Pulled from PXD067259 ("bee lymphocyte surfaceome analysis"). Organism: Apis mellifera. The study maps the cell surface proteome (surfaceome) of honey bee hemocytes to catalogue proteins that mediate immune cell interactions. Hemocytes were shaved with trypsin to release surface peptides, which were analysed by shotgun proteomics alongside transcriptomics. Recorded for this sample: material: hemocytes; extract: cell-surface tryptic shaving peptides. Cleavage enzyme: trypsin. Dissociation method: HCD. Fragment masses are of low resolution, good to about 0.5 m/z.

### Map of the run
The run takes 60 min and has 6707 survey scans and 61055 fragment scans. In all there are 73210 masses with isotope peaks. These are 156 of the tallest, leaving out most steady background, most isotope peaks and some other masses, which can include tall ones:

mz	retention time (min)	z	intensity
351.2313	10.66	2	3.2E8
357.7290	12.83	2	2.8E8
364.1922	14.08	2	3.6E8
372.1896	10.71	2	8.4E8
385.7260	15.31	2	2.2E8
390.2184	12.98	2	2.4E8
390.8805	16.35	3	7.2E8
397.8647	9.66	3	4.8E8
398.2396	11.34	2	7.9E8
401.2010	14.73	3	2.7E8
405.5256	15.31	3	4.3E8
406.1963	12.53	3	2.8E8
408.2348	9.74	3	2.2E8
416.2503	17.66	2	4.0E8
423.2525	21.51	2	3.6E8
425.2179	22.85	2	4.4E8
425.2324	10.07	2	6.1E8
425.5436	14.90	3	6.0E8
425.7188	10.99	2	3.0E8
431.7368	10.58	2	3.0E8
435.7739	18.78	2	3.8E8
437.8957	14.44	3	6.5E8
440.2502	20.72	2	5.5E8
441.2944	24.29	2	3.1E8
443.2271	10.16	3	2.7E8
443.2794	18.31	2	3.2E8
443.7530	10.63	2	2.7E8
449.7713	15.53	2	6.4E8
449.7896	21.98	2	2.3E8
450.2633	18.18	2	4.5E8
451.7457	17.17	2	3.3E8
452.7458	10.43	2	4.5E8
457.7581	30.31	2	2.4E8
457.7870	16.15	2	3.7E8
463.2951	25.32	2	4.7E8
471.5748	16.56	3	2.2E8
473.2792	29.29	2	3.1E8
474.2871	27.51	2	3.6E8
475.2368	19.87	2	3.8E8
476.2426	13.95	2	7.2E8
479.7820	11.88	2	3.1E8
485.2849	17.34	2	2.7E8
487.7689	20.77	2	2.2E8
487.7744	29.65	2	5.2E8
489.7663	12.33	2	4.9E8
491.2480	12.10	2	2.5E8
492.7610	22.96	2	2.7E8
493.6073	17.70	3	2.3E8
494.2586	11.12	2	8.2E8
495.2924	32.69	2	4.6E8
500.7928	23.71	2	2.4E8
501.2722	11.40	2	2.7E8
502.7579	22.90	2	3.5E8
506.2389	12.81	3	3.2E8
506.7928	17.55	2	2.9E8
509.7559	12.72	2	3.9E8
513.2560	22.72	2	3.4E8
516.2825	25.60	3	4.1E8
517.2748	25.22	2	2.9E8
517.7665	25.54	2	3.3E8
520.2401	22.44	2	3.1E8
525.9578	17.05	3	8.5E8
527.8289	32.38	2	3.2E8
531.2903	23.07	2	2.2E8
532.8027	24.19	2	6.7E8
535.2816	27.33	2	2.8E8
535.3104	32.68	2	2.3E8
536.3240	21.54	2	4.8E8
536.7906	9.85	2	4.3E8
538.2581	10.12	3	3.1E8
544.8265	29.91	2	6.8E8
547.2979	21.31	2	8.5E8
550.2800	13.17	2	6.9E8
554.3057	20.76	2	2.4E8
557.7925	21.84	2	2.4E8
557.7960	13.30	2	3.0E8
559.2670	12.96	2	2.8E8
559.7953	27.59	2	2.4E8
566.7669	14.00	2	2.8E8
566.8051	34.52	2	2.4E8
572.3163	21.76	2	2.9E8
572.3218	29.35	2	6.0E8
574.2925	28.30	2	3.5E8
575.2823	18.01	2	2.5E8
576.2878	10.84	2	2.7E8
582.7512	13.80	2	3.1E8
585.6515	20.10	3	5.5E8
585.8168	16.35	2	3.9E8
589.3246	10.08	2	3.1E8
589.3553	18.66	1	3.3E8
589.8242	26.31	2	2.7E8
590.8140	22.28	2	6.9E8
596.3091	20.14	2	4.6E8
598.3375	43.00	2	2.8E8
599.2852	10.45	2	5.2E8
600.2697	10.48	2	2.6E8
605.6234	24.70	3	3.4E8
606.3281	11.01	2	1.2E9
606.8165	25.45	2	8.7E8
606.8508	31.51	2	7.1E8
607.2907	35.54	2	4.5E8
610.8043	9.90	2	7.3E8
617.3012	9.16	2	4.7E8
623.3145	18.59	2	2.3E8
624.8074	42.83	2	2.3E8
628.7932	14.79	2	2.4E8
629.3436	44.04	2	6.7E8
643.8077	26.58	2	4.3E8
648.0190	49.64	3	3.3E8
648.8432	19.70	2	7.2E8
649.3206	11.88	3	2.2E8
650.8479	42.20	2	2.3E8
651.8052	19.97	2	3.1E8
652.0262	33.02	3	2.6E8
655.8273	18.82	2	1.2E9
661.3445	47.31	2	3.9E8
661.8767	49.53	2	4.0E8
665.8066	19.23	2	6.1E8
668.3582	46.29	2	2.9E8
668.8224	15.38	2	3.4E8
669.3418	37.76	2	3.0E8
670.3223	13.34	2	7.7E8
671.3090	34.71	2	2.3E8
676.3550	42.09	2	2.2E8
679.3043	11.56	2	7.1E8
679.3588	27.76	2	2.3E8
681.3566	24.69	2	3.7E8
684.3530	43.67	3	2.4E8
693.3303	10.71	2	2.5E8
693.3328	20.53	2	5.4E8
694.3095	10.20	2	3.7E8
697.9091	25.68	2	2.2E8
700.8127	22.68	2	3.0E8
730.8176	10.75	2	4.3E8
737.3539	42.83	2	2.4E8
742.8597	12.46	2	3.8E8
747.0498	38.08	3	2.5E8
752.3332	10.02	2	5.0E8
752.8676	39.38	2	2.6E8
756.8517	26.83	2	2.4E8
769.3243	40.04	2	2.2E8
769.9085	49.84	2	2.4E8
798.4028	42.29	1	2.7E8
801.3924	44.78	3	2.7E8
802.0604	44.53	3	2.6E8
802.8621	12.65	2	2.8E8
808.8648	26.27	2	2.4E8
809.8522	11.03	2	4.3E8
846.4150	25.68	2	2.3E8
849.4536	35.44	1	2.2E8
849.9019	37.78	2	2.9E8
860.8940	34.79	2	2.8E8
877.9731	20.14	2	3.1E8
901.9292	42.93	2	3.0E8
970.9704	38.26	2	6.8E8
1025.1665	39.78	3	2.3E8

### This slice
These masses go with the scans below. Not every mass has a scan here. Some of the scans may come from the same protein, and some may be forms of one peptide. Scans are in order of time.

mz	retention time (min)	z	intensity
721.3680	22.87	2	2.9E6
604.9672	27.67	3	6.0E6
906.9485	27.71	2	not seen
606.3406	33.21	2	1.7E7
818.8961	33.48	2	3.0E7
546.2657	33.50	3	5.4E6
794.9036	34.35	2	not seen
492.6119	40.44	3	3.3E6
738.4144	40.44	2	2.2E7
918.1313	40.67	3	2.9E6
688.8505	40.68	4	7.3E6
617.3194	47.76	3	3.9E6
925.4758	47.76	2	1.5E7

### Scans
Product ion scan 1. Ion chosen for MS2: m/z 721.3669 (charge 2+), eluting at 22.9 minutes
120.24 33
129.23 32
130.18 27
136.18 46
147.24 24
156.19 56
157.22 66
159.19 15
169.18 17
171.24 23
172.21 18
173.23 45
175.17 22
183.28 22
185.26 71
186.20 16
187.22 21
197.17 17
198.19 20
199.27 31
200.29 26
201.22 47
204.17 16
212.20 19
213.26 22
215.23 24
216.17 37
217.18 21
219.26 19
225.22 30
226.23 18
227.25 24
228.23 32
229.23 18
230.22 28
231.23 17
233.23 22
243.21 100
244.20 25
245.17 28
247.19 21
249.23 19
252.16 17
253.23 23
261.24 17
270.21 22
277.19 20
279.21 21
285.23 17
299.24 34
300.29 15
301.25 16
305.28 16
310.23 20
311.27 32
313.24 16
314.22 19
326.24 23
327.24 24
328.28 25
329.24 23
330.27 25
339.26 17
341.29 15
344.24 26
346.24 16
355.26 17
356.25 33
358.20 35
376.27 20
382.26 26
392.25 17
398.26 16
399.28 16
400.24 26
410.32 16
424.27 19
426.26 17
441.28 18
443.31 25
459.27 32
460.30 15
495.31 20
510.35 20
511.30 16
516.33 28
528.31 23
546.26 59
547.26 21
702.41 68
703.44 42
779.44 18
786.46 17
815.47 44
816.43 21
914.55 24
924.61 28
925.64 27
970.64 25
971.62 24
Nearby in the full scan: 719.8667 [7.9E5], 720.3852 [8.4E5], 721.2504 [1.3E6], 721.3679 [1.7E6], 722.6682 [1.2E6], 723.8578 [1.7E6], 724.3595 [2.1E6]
Call: ALNTQVIGVSTDSH
Probability: 99%
From: thioredoxin-dependent peroxiredoxin (408540, A0A7M6UPE5)
Peak assignments: 156.19 (y1), 157.22 (a2), 185.26 (b2), 243.21 (y2), 299.24 (b3), 358.20 (y3), 382.26 (b4-H2O), 400.24 (b4), 441.28 (y4-H2O), 459.27 (y4), 510.35 (b5-H2O), 528.31 (b5), 546.26 (y5), 547.26 (y5 13C), 702.41 (y7), 815.47 (y8), 816.43 (y8 13C), 914.55 (y9)

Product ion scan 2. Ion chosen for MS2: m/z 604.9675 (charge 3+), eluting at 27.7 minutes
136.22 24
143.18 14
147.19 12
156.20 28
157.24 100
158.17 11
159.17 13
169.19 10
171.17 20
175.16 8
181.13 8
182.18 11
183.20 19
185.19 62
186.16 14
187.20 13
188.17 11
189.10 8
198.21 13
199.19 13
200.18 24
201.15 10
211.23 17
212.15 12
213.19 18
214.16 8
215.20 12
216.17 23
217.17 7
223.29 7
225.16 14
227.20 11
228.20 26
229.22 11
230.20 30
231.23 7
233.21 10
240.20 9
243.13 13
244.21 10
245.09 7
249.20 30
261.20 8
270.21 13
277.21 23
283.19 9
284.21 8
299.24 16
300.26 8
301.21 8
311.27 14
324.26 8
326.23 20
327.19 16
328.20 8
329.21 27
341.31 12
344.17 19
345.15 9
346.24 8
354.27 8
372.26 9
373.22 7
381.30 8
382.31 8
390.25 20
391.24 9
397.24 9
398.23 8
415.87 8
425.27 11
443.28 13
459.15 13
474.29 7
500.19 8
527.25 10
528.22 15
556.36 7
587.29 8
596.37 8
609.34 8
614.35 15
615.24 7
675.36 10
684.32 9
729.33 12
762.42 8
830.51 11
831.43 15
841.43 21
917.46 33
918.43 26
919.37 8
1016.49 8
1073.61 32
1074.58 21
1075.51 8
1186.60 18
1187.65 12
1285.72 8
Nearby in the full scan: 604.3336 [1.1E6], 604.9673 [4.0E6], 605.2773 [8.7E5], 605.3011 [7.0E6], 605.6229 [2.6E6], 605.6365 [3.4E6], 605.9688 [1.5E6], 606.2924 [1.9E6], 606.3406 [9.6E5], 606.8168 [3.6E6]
Against scan 1, this peptide measures about 371.16 Da heavier. The peaks in common include that scan's b2, b3, y1 and y2. Moved by the same mass: that scan's y3 to 729.33 (y6 here), y4 to 830.51 (y7 here), y5 to 917.46 (y8 here), y7 to 1073.61 (y10 here), y8 to 1186.60 (y11 here).
Call: ALNTQVIGVSTDSHFSH
Probability: 99%
From: thioredoxin-dependent peroxiredoxin (408540, A0A7M6UPE5)
Peak assignments: 156.20 (y1), 157.24 (a2), 185.19 (b2), 225.16 (y2-H2O), 243.13 (y2), 299.24 (b3), 372.26 (y3-H2O or a4), 382.31 (b4-H2O), 390.25 (y3), 415.87 (y7 2+), 527.25 (y4), 596.37 (y5-H2O), 609.34 (b6-H2O), 614.35 (y5), 615.24 (y5 13C), 729.33 (y6), 830.51 (y7), 917.46 (y8), 1016.49 (y9), 1073.61 (y10), 1074.58 (y10 13C), 1186.60 (y11), 1187.65 (y11 13C), 1285.72 (y12)

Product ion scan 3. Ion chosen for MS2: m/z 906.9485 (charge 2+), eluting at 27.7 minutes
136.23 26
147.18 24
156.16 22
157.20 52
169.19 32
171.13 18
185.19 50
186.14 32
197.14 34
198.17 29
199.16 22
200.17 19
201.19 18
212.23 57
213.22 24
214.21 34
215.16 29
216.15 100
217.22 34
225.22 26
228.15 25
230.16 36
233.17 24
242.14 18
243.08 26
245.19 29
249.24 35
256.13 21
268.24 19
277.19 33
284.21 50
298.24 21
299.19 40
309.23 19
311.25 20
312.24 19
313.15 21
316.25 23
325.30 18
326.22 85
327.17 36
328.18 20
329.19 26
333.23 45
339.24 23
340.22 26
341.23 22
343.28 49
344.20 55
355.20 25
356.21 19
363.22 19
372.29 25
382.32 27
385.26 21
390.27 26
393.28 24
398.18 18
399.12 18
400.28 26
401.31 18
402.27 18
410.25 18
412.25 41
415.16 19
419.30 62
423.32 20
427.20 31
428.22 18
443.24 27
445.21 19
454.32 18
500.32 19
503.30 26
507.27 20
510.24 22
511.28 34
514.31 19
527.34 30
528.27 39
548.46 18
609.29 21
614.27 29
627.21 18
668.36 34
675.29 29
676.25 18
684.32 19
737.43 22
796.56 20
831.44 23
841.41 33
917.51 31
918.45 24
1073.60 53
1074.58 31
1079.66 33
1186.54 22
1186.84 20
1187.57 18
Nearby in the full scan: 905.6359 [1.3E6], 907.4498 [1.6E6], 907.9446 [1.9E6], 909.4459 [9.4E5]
The same neutral mass as scan 2, in a different charge state and at about the same time. The peaks in common include that scan's y1, y2, y3, y4, y5, y8, y10 and y11.
Call: ALNTQVIGVSTDSHFSH
Probability: 99%
From: thioredoxin-dependent peroxiredoxin (408540, A0A7M6UPE5)
Peak assignments: 156.16 (y1), 157.20 (a2), 185.19 (b2), 243.08 (y2), 299.19 (b3), 372.29 (a4 or y3-H2O), 382.32 (b4-H2O), 390.27 (y3), 400.28 (b4), 500.32 (a5), 510.24 (b5-H2O), 511.28 (b5-NH3), 527.34 (y4), 528.27 (b5), 609.29 (b6-H2O), 614.27 (y5), 627.21 (b6), 917.51 (y8), 1073.60 (y10), 1074.58 (y10 13C), 1186.54 (y11)

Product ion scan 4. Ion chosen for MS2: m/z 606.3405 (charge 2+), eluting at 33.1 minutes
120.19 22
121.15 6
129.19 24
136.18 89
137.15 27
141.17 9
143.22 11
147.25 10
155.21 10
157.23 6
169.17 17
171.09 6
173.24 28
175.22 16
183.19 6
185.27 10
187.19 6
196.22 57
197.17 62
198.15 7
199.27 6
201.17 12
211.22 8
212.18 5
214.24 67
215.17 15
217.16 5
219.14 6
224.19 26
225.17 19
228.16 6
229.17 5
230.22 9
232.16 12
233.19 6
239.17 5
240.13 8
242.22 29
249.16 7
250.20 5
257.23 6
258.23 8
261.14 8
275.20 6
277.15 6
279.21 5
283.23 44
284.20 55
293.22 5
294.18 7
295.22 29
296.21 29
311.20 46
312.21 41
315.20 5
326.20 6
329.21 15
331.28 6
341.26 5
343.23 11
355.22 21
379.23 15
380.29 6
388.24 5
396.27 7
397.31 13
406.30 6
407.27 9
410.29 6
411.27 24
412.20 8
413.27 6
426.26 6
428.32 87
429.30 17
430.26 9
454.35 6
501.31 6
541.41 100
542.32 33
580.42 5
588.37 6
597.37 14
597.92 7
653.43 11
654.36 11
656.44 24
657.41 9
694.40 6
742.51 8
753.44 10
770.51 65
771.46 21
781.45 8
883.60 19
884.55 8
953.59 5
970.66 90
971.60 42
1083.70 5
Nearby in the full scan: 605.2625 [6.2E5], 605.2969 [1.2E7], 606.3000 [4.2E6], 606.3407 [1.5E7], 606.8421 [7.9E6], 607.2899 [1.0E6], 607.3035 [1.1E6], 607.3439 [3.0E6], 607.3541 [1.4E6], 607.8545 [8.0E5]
Call: QLSINDLPVGR
Probability: 99%
From: thioredoxin-dependent peroxiredoxin (408540, A0A7M6UPE5)
Peak assignments: 157.23 (y1-H2O), 175.22 (y1), 214.24 (a2), 224.19 (b2-H2O), 232.16 (y2), 242.22 (b2), 311.20 (b3-H2O), 329.21 (b3), 331.28 (y3), 410.29 (y4-H2O), 411.27 (y4-NH3), 412.20 (y4-NH3 13C), 428.32 (y4), 429.30 (y4 13C), 541.41 (y5), 542.32 (y5 13C), 597.37 (p-H2O 2+), 653.43 (b6-H2O), 656.44 (y6), 657.41 (y6 13C), 753.44 (y7-NH3), 770.51 (y7), 771.46 (y7 13C), 883.60 (y8), 884.55 (y8 13C), 953.59 (y9-NH3), 970.66 (y9), 971.60 (y9 13C), 1083.70 (y10)

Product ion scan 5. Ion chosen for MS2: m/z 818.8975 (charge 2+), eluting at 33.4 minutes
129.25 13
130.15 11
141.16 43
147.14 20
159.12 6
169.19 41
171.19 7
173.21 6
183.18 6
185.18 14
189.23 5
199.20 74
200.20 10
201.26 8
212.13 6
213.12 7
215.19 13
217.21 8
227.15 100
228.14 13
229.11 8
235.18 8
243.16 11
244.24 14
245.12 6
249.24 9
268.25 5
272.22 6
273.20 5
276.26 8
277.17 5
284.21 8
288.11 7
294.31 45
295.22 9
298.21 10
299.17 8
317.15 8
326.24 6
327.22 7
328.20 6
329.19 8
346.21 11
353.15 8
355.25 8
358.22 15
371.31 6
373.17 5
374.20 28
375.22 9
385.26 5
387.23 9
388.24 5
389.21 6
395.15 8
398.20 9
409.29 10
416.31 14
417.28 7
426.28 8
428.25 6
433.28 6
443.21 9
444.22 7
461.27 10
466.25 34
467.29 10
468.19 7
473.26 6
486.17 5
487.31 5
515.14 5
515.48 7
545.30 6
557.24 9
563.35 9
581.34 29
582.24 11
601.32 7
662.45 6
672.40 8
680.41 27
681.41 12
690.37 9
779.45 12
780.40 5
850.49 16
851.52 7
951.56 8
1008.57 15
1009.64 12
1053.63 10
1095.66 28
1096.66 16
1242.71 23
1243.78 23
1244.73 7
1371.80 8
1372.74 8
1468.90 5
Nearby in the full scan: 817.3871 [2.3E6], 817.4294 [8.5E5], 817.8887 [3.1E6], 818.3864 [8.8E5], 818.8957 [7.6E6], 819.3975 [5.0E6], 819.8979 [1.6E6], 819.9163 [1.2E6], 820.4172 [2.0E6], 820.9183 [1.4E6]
Call: PAPEFSGTAVVDGDFK
Probability: 99%
From: thioredoxin-dependent peroxiredoxin (408540, A0A7M6UPE5)
Peak assignments: 129.25 (y1-H2O), 141.16 (a2), 147.14 (y1), 169.19 (b2), 249.24 (b3-NH3), 276.26 (y2-H2O), 294.31 (y2), 395.15 (b4), 409.29 (y3), 466.25 (y4), 467.29 (y4 13C), 563.35 (y5-H2O), 581.34 (y5), 582.24 (y5 13C), 601.32 (a6), 662.45 (y6-H2O), 680.41 (y6), 681.41 (y6 13C), 779.45 (y7), 780.40 (y7 13C), 850.49 (y8), 851.52 (y8 13C), 951.56 (y9), 1008.57 (y10), 1009.64 (y10 13C), 1095.66 (y11), 1096.66 (y11 13C), 1242.71 (y12), 1371.80 (y13), 1372.74 (y13 13C), 1468.90 (y14)

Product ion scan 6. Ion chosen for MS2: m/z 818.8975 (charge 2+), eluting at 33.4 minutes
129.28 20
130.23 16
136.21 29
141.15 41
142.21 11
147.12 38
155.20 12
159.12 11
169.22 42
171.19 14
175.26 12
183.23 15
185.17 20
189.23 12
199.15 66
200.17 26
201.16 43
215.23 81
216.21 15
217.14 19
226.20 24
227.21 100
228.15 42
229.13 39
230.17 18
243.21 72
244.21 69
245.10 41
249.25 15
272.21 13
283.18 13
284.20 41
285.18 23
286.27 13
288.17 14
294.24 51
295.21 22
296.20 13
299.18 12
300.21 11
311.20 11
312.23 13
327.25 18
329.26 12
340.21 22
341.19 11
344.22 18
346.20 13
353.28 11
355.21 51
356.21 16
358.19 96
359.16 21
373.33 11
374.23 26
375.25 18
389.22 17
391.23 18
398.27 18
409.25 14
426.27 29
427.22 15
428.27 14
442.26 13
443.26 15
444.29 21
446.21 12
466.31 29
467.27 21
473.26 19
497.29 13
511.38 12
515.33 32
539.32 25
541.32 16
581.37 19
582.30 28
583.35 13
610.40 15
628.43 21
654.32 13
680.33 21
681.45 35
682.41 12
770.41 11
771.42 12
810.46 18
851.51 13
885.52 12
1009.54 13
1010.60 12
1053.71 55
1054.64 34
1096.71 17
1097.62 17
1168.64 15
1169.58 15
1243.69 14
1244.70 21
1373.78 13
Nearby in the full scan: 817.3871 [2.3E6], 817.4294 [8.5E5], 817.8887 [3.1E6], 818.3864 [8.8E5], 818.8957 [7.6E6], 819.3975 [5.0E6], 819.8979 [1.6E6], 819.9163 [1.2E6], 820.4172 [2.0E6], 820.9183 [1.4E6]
Same precursor as scan 5 and at about the same time. Shared peaks include that scan's b2, y1, y2, y3, y4, y5 and y6.
Call: PAPEFSGTAVVDGDFK
Probability: 80%
Close rivals: anything else [20%]
From: thioredoxin-dependent peroxiredoxin (408540, A0A7M6UPE5), if the peptide is right
Peak assignments: 141.15 (a2), 147.12 (y1), 169.22 (b2), 294.24 (y2), 391.23 (y3-H2O), 409.25 (y3), 466.31 (y4), 581.37 (y5), 680.33 (y6)

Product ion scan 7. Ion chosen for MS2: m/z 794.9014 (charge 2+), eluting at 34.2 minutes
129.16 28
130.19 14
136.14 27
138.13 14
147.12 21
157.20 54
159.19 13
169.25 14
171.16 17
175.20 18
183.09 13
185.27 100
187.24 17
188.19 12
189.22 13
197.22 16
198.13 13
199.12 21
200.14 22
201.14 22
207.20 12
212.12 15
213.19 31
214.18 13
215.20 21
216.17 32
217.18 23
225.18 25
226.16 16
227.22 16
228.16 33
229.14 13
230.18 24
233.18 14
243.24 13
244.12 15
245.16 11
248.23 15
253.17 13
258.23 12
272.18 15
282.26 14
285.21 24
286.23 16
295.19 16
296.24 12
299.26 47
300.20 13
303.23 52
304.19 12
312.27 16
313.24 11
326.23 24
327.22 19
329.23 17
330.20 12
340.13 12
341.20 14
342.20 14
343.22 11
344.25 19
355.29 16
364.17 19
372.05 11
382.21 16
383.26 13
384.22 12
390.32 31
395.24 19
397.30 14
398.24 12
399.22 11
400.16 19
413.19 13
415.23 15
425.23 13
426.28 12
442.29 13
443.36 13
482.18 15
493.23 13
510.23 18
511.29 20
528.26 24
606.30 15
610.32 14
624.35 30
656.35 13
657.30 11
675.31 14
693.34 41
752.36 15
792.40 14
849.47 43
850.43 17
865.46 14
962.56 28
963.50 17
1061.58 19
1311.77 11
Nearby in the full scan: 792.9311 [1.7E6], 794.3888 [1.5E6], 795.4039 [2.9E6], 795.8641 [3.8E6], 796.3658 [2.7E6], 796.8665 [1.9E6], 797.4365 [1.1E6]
Compared with scan 1, this peptide measures about 147.07 Da heavier. The peaks in common include that scan's b2, b3, b4 and b5. Shifted by that mass: that scan's y1 to 303.23 (y2 here), y2 to 390.32 (y3 here), y4 to 606.30 (y5 here), y5 to 693.34 (y6 here), y7 to 849.47 (y8 here).
Call: ALNTQVIGVSTDSHF
Probability: 99%
From: thioredoxin-dependent peroxiredoxin (408540, A0A7M6UPE5)
Peak assignments: 157.20 (a2), 185.27 (b2), 282.26 (b3-NH3), 285.21 (y2-H2O), 299.26 (b3), 303.23 (y2), 382.21 (b4-H2O), 390.32 (y3), 400.16 (b4), 425.23 (y8 2+), 511.29 (b5-NH3), 528.26 (b5), 606.30 (y5), 610.32 (b6-NH3), 675.31 (y6-H2O), 693.34 (y6), 792.40 (y7), 849.47 (y8), 850.43 (y8 13C), 962.56 (y9), 963.50 (y9 13C), 1061.58 (y10)

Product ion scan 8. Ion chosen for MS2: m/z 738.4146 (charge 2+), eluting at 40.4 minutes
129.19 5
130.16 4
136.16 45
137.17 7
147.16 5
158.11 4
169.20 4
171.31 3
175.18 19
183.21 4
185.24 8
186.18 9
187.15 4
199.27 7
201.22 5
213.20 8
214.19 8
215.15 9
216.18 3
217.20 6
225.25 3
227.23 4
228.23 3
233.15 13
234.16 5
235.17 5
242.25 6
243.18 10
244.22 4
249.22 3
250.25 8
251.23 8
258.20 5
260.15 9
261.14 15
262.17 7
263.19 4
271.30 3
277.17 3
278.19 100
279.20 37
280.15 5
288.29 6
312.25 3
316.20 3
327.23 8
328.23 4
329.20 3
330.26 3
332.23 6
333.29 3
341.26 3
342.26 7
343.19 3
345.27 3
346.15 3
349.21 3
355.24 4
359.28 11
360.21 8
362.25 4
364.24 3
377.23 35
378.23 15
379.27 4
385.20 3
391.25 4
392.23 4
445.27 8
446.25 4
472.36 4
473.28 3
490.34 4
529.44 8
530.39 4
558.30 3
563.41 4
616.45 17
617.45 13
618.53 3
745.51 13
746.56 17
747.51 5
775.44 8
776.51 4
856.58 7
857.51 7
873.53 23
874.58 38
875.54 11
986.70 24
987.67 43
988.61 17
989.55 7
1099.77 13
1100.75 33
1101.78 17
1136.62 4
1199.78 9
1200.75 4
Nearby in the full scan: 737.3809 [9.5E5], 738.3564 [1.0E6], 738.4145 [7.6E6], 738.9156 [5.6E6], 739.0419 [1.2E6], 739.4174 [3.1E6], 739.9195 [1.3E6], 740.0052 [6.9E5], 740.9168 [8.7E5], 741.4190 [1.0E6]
Call: YNVLLQESGIALR
Probability: 99%
From: thioredoxin-dependent peroxiredoxin (408540, A0A7M6UPE5)
Peak assignments: 175.18 (y1), 250.25 (a2), 260.15 (b2-H2O), 261.14 (b2-NH3), 271.30 (y2-NH3), 278.19 (b2), 288.29 (y2), 341.26 (y3-H2O), 342.26 (y3-NH3), 349.21 (a3), 359.28 (y3 or b3-H2O), 377.23 (b3), 490.34 (b4), 529.44 (y5), 616.45 (y6), 745.51 (y7), 856.58 (y8-NH3), 873.53 (y8), 986.70 (y9), 1099.77 (y10)

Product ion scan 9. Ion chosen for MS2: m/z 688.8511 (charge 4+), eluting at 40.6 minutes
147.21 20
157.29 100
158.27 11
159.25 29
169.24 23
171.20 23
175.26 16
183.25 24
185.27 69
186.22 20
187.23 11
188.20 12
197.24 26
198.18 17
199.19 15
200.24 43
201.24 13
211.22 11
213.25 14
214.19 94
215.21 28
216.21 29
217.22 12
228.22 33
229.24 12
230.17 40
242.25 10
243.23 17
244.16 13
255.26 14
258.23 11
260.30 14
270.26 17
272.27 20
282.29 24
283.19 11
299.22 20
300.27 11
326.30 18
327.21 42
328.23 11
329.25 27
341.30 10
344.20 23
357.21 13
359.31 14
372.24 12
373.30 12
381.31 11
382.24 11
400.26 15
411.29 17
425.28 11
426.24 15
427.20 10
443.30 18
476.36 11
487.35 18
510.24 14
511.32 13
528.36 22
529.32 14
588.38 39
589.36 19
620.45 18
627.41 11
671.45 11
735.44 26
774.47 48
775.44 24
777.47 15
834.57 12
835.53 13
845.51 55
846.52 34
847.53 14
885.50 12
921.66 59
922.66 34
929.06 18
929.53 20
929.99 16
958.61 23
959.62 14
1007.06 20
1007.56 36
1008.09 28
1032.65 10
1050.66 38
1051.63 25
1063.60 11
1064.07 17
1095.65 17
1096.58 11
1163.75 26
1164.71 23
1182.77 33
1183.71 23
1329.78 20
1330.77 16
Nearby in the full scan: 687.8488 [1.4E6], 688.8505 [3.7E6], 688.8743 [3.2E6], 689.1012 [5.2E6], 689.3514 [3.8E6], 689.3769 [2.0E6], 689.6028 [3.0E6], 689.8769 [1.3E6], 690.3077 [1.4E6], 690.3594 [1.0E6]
Against scan 3, the neutral mass is about 939.49 Da heavier. Shared peaks include that scan's b2, b3, b4, b5 and b6. Shifted by that mass: that scan's y1 to 1095.65 (y9 here), y2 to 1182.77 (y10 here), y3 to 1329.78 (y11 here).
Call: ALNTQVIGVSTDSHFSHLAWTNTPR
Probability: 99%
From: thioredoxin-dependent peroxiredoxin (408540, A0A7M6UPE5)
Peak assignments: 157.29 (a2), 159.25 (imm W), 175.26 (y1), 185.27 (b2), 255.26 (y2-NH3), 272.27 (y2), 299.22 (b3), 372.24 (a4), 373.30 (y3), 382.24 (b4-H2O), 400.26 (b4), 487.35 (y4), 528.36 (b5), 588.38 (y5), 589.36 (y5 13C), 627.41 (b6), 774.47 (y6), 775.44 (y6 13C), 845.51 (y7), 846.52 (y7 13C), 885.50 (y15 2+), 929.06 (y16 2+), 958.61 (y8), 959.62 (y8 13C), 1007.06 (y18 2+), 1063.60 (y19 2+), 1095.65 (y9), 1096.58 (y9 13C), 1182.77 (y10), 1183.71 (y10 13C), 1329.78 (y11), 1330.77 (y11 13C)

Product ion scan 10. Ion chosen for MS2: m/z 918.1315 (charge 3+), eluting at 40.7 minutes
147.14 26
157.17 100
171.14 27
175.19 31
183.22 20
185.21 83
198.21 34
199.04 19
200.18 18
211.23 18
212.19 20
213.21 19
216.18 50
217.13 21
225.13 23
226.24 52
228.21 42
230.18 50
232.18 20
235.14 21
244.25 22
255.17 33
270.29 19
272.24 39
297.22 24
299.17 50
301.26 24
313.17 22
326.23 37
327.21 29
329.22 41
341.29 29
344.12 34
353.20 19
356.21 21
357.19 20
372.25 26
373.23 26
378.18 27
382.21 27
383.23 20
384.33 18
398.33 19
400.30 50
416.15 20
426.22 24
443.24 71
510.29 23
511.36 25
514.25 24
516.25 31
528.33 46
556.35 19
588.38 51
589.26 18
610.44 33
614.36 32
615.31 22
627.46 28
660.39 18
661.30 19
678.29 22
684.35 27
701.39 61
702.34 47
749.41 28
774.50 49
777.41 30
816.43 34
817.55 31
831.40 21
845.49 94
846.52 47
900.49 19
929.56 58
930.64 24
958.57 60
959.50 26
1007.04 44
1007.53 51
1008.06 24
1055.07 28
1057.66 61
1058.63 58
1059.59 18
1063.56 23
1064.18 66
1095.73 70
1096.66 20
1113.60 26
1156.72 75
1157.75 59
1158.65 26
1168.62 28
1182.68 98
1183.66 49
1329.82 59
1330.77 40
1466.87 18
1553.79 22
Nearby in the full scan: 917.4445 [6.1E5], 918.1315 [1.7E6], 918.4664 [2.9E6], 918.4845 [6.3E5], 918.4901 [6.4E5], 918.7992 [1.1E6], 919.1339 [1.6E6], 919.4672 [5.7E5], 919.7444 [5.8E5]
Same neutral mass as scan 9, in a different charge state and at about the same time. Recurring here: scan 9's y6, y7, y8, y9, y10, y11, y18 2+ and y19 2+.
Call: ALNTQVIGVSTDSHFSHLAWTNTPR
Probability: 99%
From: thioredoxin-dependent peroxiredoxin (408540, A0A7M6UPE5)
Peak assignments: 157.17 (a2 or y1-H2O), 175.19 (y1), 185.21 (b2), 244.25 (y4 2+), 272.24 (y2), 299.17 (b3), 372.25 (a4), 382.21 (b4-H2O), 400.30 (b4), 510.29 (b5-H2O), 511.36 (b5-NH3), 528.33 (b5), 588.38 (y5), 589.26 (y5 13C), 610.44 (b6-NH3), 627.46 (b6), 774.50 (y6), 777.41 (y13 2+), 845.49 (y7), 846.52 (y7 13C), 958.57 (y8), 959.50 (y8 13C), 1007.04 (y18 2+), 1063.56 (y19 2+), 1095.73 (y9), 1096.66 (y9 13C), 1182.68 (y10), 1183.66 (y10 13C), 1329.82 (y11), 1330.77 (y11 13C), 1466.87 (y12), 1553.79 (y13)

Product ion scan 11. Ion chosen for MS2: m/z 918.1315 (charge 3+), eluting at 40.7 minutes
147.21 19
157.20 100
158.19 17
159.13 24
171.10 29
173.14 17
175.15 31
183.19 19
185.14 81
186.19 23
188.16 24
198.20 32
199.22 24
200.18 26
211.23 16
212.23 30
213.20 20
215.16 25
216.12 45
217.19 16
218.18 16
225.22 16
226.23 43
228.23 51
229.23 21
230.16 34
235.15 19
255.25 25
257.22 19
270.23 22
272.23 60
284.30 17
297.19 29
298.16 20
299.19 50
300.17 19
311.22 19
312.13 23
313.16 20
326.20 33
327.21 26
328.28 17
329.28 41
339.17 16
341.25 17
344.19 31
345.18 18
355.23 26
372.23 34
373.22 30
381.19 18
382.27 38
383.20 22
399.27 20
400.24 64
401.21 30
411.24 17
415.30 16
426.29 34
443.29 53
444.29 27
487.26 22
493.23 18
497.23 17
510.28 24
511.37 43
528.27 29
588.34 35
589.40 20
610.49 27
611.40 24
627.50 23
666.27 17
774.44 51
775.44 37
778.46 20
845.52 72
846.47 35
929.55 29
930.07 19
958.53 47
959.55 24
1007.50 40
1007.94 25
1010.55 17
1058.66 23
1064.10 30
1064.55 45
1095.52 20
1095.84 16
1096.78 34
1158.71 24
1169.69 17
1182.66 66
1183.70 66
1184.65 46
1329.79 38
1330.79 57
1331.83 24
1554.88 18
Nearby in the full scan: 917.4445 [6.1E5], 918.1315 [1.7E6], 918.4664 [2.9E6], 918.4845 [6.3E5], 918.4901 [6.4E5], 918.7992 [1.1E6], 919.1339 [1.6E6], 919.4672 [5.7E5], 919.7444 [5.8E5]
The same precursor as scan 10 and at about the same time. The peaks in common include that scan's y2, y5, y6, y7, y8, y9, y10 and y11.
Call: ALNTQVIGVSTDSHFSHLAWTNTPR
Probability: 99%
From: thioredoxin-dependent peroxiredoxin (408540, A0A7M6UPE5)
Peak assignments: 157.20 (a2), 159.13 (imm W), 175.15 (y1), 185.14 (b2), 272.23 (y2), 299.19 (b3), 355.23 (y3-H2O), 373.22 (y3), 382.27 (b4-H2O), 400.24 (b4), 487.26 (y4), 510.28 (b5-H2O), 528.27 (b5), 588.34 (y5), 627.50 (b6), 774.44 (y6), 845.52 (y7), 846.47 (y7 13C), 958.53 (y8), 959.55 (y8 13C), 1095.52 (y9), 1182.66 (y10), 1329.79 (y11)

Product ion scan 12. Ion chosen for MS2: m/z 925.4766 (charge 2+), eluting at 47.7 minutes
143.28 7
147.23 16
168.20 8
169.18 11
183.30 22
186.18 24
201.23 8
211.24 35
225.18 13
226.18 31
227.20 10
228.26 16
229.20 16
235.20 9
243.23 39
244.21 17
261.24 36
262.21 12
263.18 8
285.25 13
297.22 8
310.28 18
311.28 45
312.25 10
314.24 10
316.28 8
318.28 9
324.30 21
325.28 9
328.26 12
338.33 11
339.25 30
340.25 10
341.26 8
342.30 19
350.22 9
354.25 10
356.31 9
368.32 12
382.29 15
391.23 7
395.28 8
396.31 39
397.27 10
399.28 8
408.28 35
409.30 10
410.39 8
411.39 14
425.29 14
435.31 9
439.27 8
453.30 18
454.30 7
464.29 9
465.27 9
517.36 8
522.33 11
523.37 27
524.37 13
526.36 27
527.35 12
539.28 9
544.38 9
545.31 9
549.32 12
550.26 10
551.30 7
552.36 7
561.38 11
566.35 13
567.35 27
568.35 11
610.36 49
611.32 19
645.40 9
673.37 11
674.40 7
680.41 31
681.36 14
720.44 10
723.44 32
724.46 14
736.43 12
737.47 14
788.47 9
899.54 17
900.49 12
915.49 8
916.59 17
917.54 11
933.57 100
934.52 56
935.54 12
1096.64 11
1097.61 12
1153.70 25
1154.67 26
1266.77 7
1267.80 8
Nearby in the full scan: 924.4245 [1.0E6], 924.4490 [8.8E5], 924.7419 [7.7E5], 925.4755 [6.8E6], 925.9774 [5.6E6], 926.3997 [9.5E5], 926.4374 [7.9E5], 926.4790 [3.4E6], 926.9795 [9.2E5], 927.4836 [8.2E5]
Call: QGGLGGNLGYPLLSDFNK
Probability: 99%
From: thioredoxin-dependent peroxiredoxin (408540, A0A7M6UPE5)
Peak assignments: 147.23 (y1), 168.20 (b2-H2O), 169.18 (b2-NH3), 186.18 (b2), 225.18 (b3-H2O), 226.18 (b3-NH3), 243.23 (b3), 261.24 (y2), 328.26 (a4), 338.33 (b4-H2O), 339.25 (b4-NH3), 356.31 (b4), 391.23 (y3-NH3), 395.28 (b5-H2O), 396.31 (b5-NH3), 397.27 (b5-NH3 13C), 408.28 (y3), 409.30 (y3 13C), 453.30 (b6-NH3), 454.30 (b6-NH3 13C), 523.37 (y4), 524.37 (y4 13C), 566.35 (b7-H2O), 567.35 (b7-NH3), 568.35 (b7-NH3 13C), 610.36 (y5), 611.32 (y5 13C), 680.41 (b8-NH3), 681.36 (b8-NH3 13C), 723.44 (y6), 724.46 (y6 13C), 736.43 (b9-H2O), 737.47 (b9-NH3), 899.54 (b10-H2O), 933.57 (y8), 934.52 (y8 13C), 1096.64 (y9), 1153.70 (y10), 1266.77 (y11)

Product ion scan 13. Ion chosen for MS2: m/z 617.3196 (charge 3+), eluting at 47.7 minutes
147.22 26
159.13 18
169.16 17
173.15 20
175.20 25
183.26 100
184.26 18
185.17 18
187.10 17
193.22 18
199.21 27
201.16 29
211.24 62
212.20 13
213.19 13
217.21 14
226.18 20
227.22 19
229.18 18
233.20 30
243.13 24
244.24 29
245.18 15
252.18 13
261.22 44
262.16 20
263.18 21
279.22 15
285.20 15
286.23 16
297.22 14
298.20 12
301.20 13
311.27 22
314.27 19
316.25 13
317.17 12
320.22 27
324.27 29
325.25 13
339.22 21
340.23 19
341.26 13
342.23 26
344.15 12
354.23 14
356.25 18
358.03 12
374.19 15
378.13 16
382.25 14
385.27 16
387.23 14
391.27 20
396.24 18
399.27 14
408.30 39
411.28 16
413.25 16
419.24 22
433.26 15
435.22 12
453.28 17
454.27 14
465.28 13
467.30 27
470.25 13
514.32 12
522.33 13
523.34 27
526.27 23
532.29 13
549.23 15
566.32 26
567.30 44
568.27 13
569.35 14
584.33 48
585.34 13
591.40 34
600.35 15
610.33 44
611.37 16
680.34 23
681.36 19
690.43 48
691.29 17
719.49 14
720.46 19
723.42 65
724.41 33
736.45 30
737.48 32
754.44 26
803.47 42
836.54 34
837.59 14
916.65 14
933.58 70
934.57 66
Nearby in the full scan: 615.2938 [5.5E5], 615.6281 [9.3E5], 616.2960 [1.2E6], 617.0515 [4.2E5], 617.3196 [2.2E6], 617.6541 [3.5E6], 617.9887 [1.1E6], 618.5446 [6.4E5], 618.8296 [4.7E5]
The same neutral mass as scan 12, at another charge and at about the same time. The peaks in common include scan 12's b4, y1, y2, y3, y4, y5, y6 and y8.
Call: QGGLGGNLGYPLLSDFNK
Probability: 99%
From: thioredoxin-dependent peroxiredoxin (408540, A0A7M6UPE5)
Peak assignments: 147.22 (y1), 169.16 (b2-NH3), 226.18 (b3-NH3), 243.13 (b3), 261.22 (y2), 339.22 (b4-NH3), 356.25 (b4), 391.27 (y3-NH3), 396.24 (b5-NH3), 408.30 (y3), 413.25 (b5), 453.28 (b6-NH3), 470.25 (b6), 523.34 (y4), 566.32 (b7-H2O), 567.30 (b7-NH3), 568.27 (b7-NH3 13C), 584.33 (b7), 585.34 (b7 13C), 610.33 (y5), 611.37 (y5 13C), 719.49 (y13 2+), 723.42 (y6), 724.41 (y6 13C), 754.44 (b9), 836.54 (y7), 837.59 (y7 13C), 933.58 (y8)

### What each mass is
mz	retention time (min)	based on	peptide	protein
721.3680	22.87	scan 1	ALNTQVIGVSTDSH	thioredoxin-dependent peroxiredoxin (A0A7M6UPE5)
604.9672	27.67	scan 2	ALNTQVIGVSTDSHFSH	thioredoxin-dependent peroxiredoxin (A0A7M6UPE5)
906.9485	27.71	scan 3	ALNTQVIGVSTDSHFSH	thioredoxin-dependent peroxiredoxin (A0A7M6UPE5)
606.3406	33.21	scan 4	QLSINDLPVGR	thioredoxin-dependent peroxiredoxin (A0A7M6UPE5)
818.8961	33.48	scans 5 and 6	PAPEFSGTAVVDGDFK	thioredoxin-dependent peroxiredoxin (A0A7M6UPE5)
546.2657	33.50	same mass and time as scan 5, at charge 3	PAPEFSGTAVVDGDFK	thioredoxin-dependent peroxiredoxin (A0A7M6UPE5)
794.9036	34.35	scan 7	ALNTQVIGVSTDSHF	thioredoxin-dependent peroxiredoxin (A0A7M6UPE5)
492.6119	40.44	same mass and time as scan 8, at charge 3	YNVLLQESGIALR	thioredoxin-dependent peroxiredoxin (A0A7M6UPE5)
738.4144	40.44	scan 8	YNVLLQESGIALR	thioredoxin-dependent peroxiredoxin (A0A7M6UPE5)
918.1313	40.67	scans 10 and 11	ALNTQVIGVSTDSHFSHLAWTNTPR	thioredoxin-dependent peroxiredoxin (A0A7M6UPE5)
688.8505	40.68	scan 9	ALNTQVIGVSTDSHFSHLAWTNTPR	thioredoxin-dependent peroxiredoxin (A0A7M6UPE5)
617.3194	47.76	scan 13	QGGLGGNLGYPLLSDFNK	thioredoxin-dependent peroxiredoxin (A0A7M6UPE5)
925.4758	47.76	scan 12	QGGLGGNLGYPLLSDFNK	thioredoxin-dependent peroxiredoxin (A0A7M6UPE5)

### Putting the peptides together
- Scans 1, 2, 3, 4, 5, 7, 8, 9, 10, 11, 12 and 13: 8 peptides of thioredoxin-dependent peroxiredoxin (408540, A0A7M6UPE5). These scans cover residues 54-69, 110-134, 136-153, 159-171 and 184-194 of its 242 residues. Scan 6 may belong here too.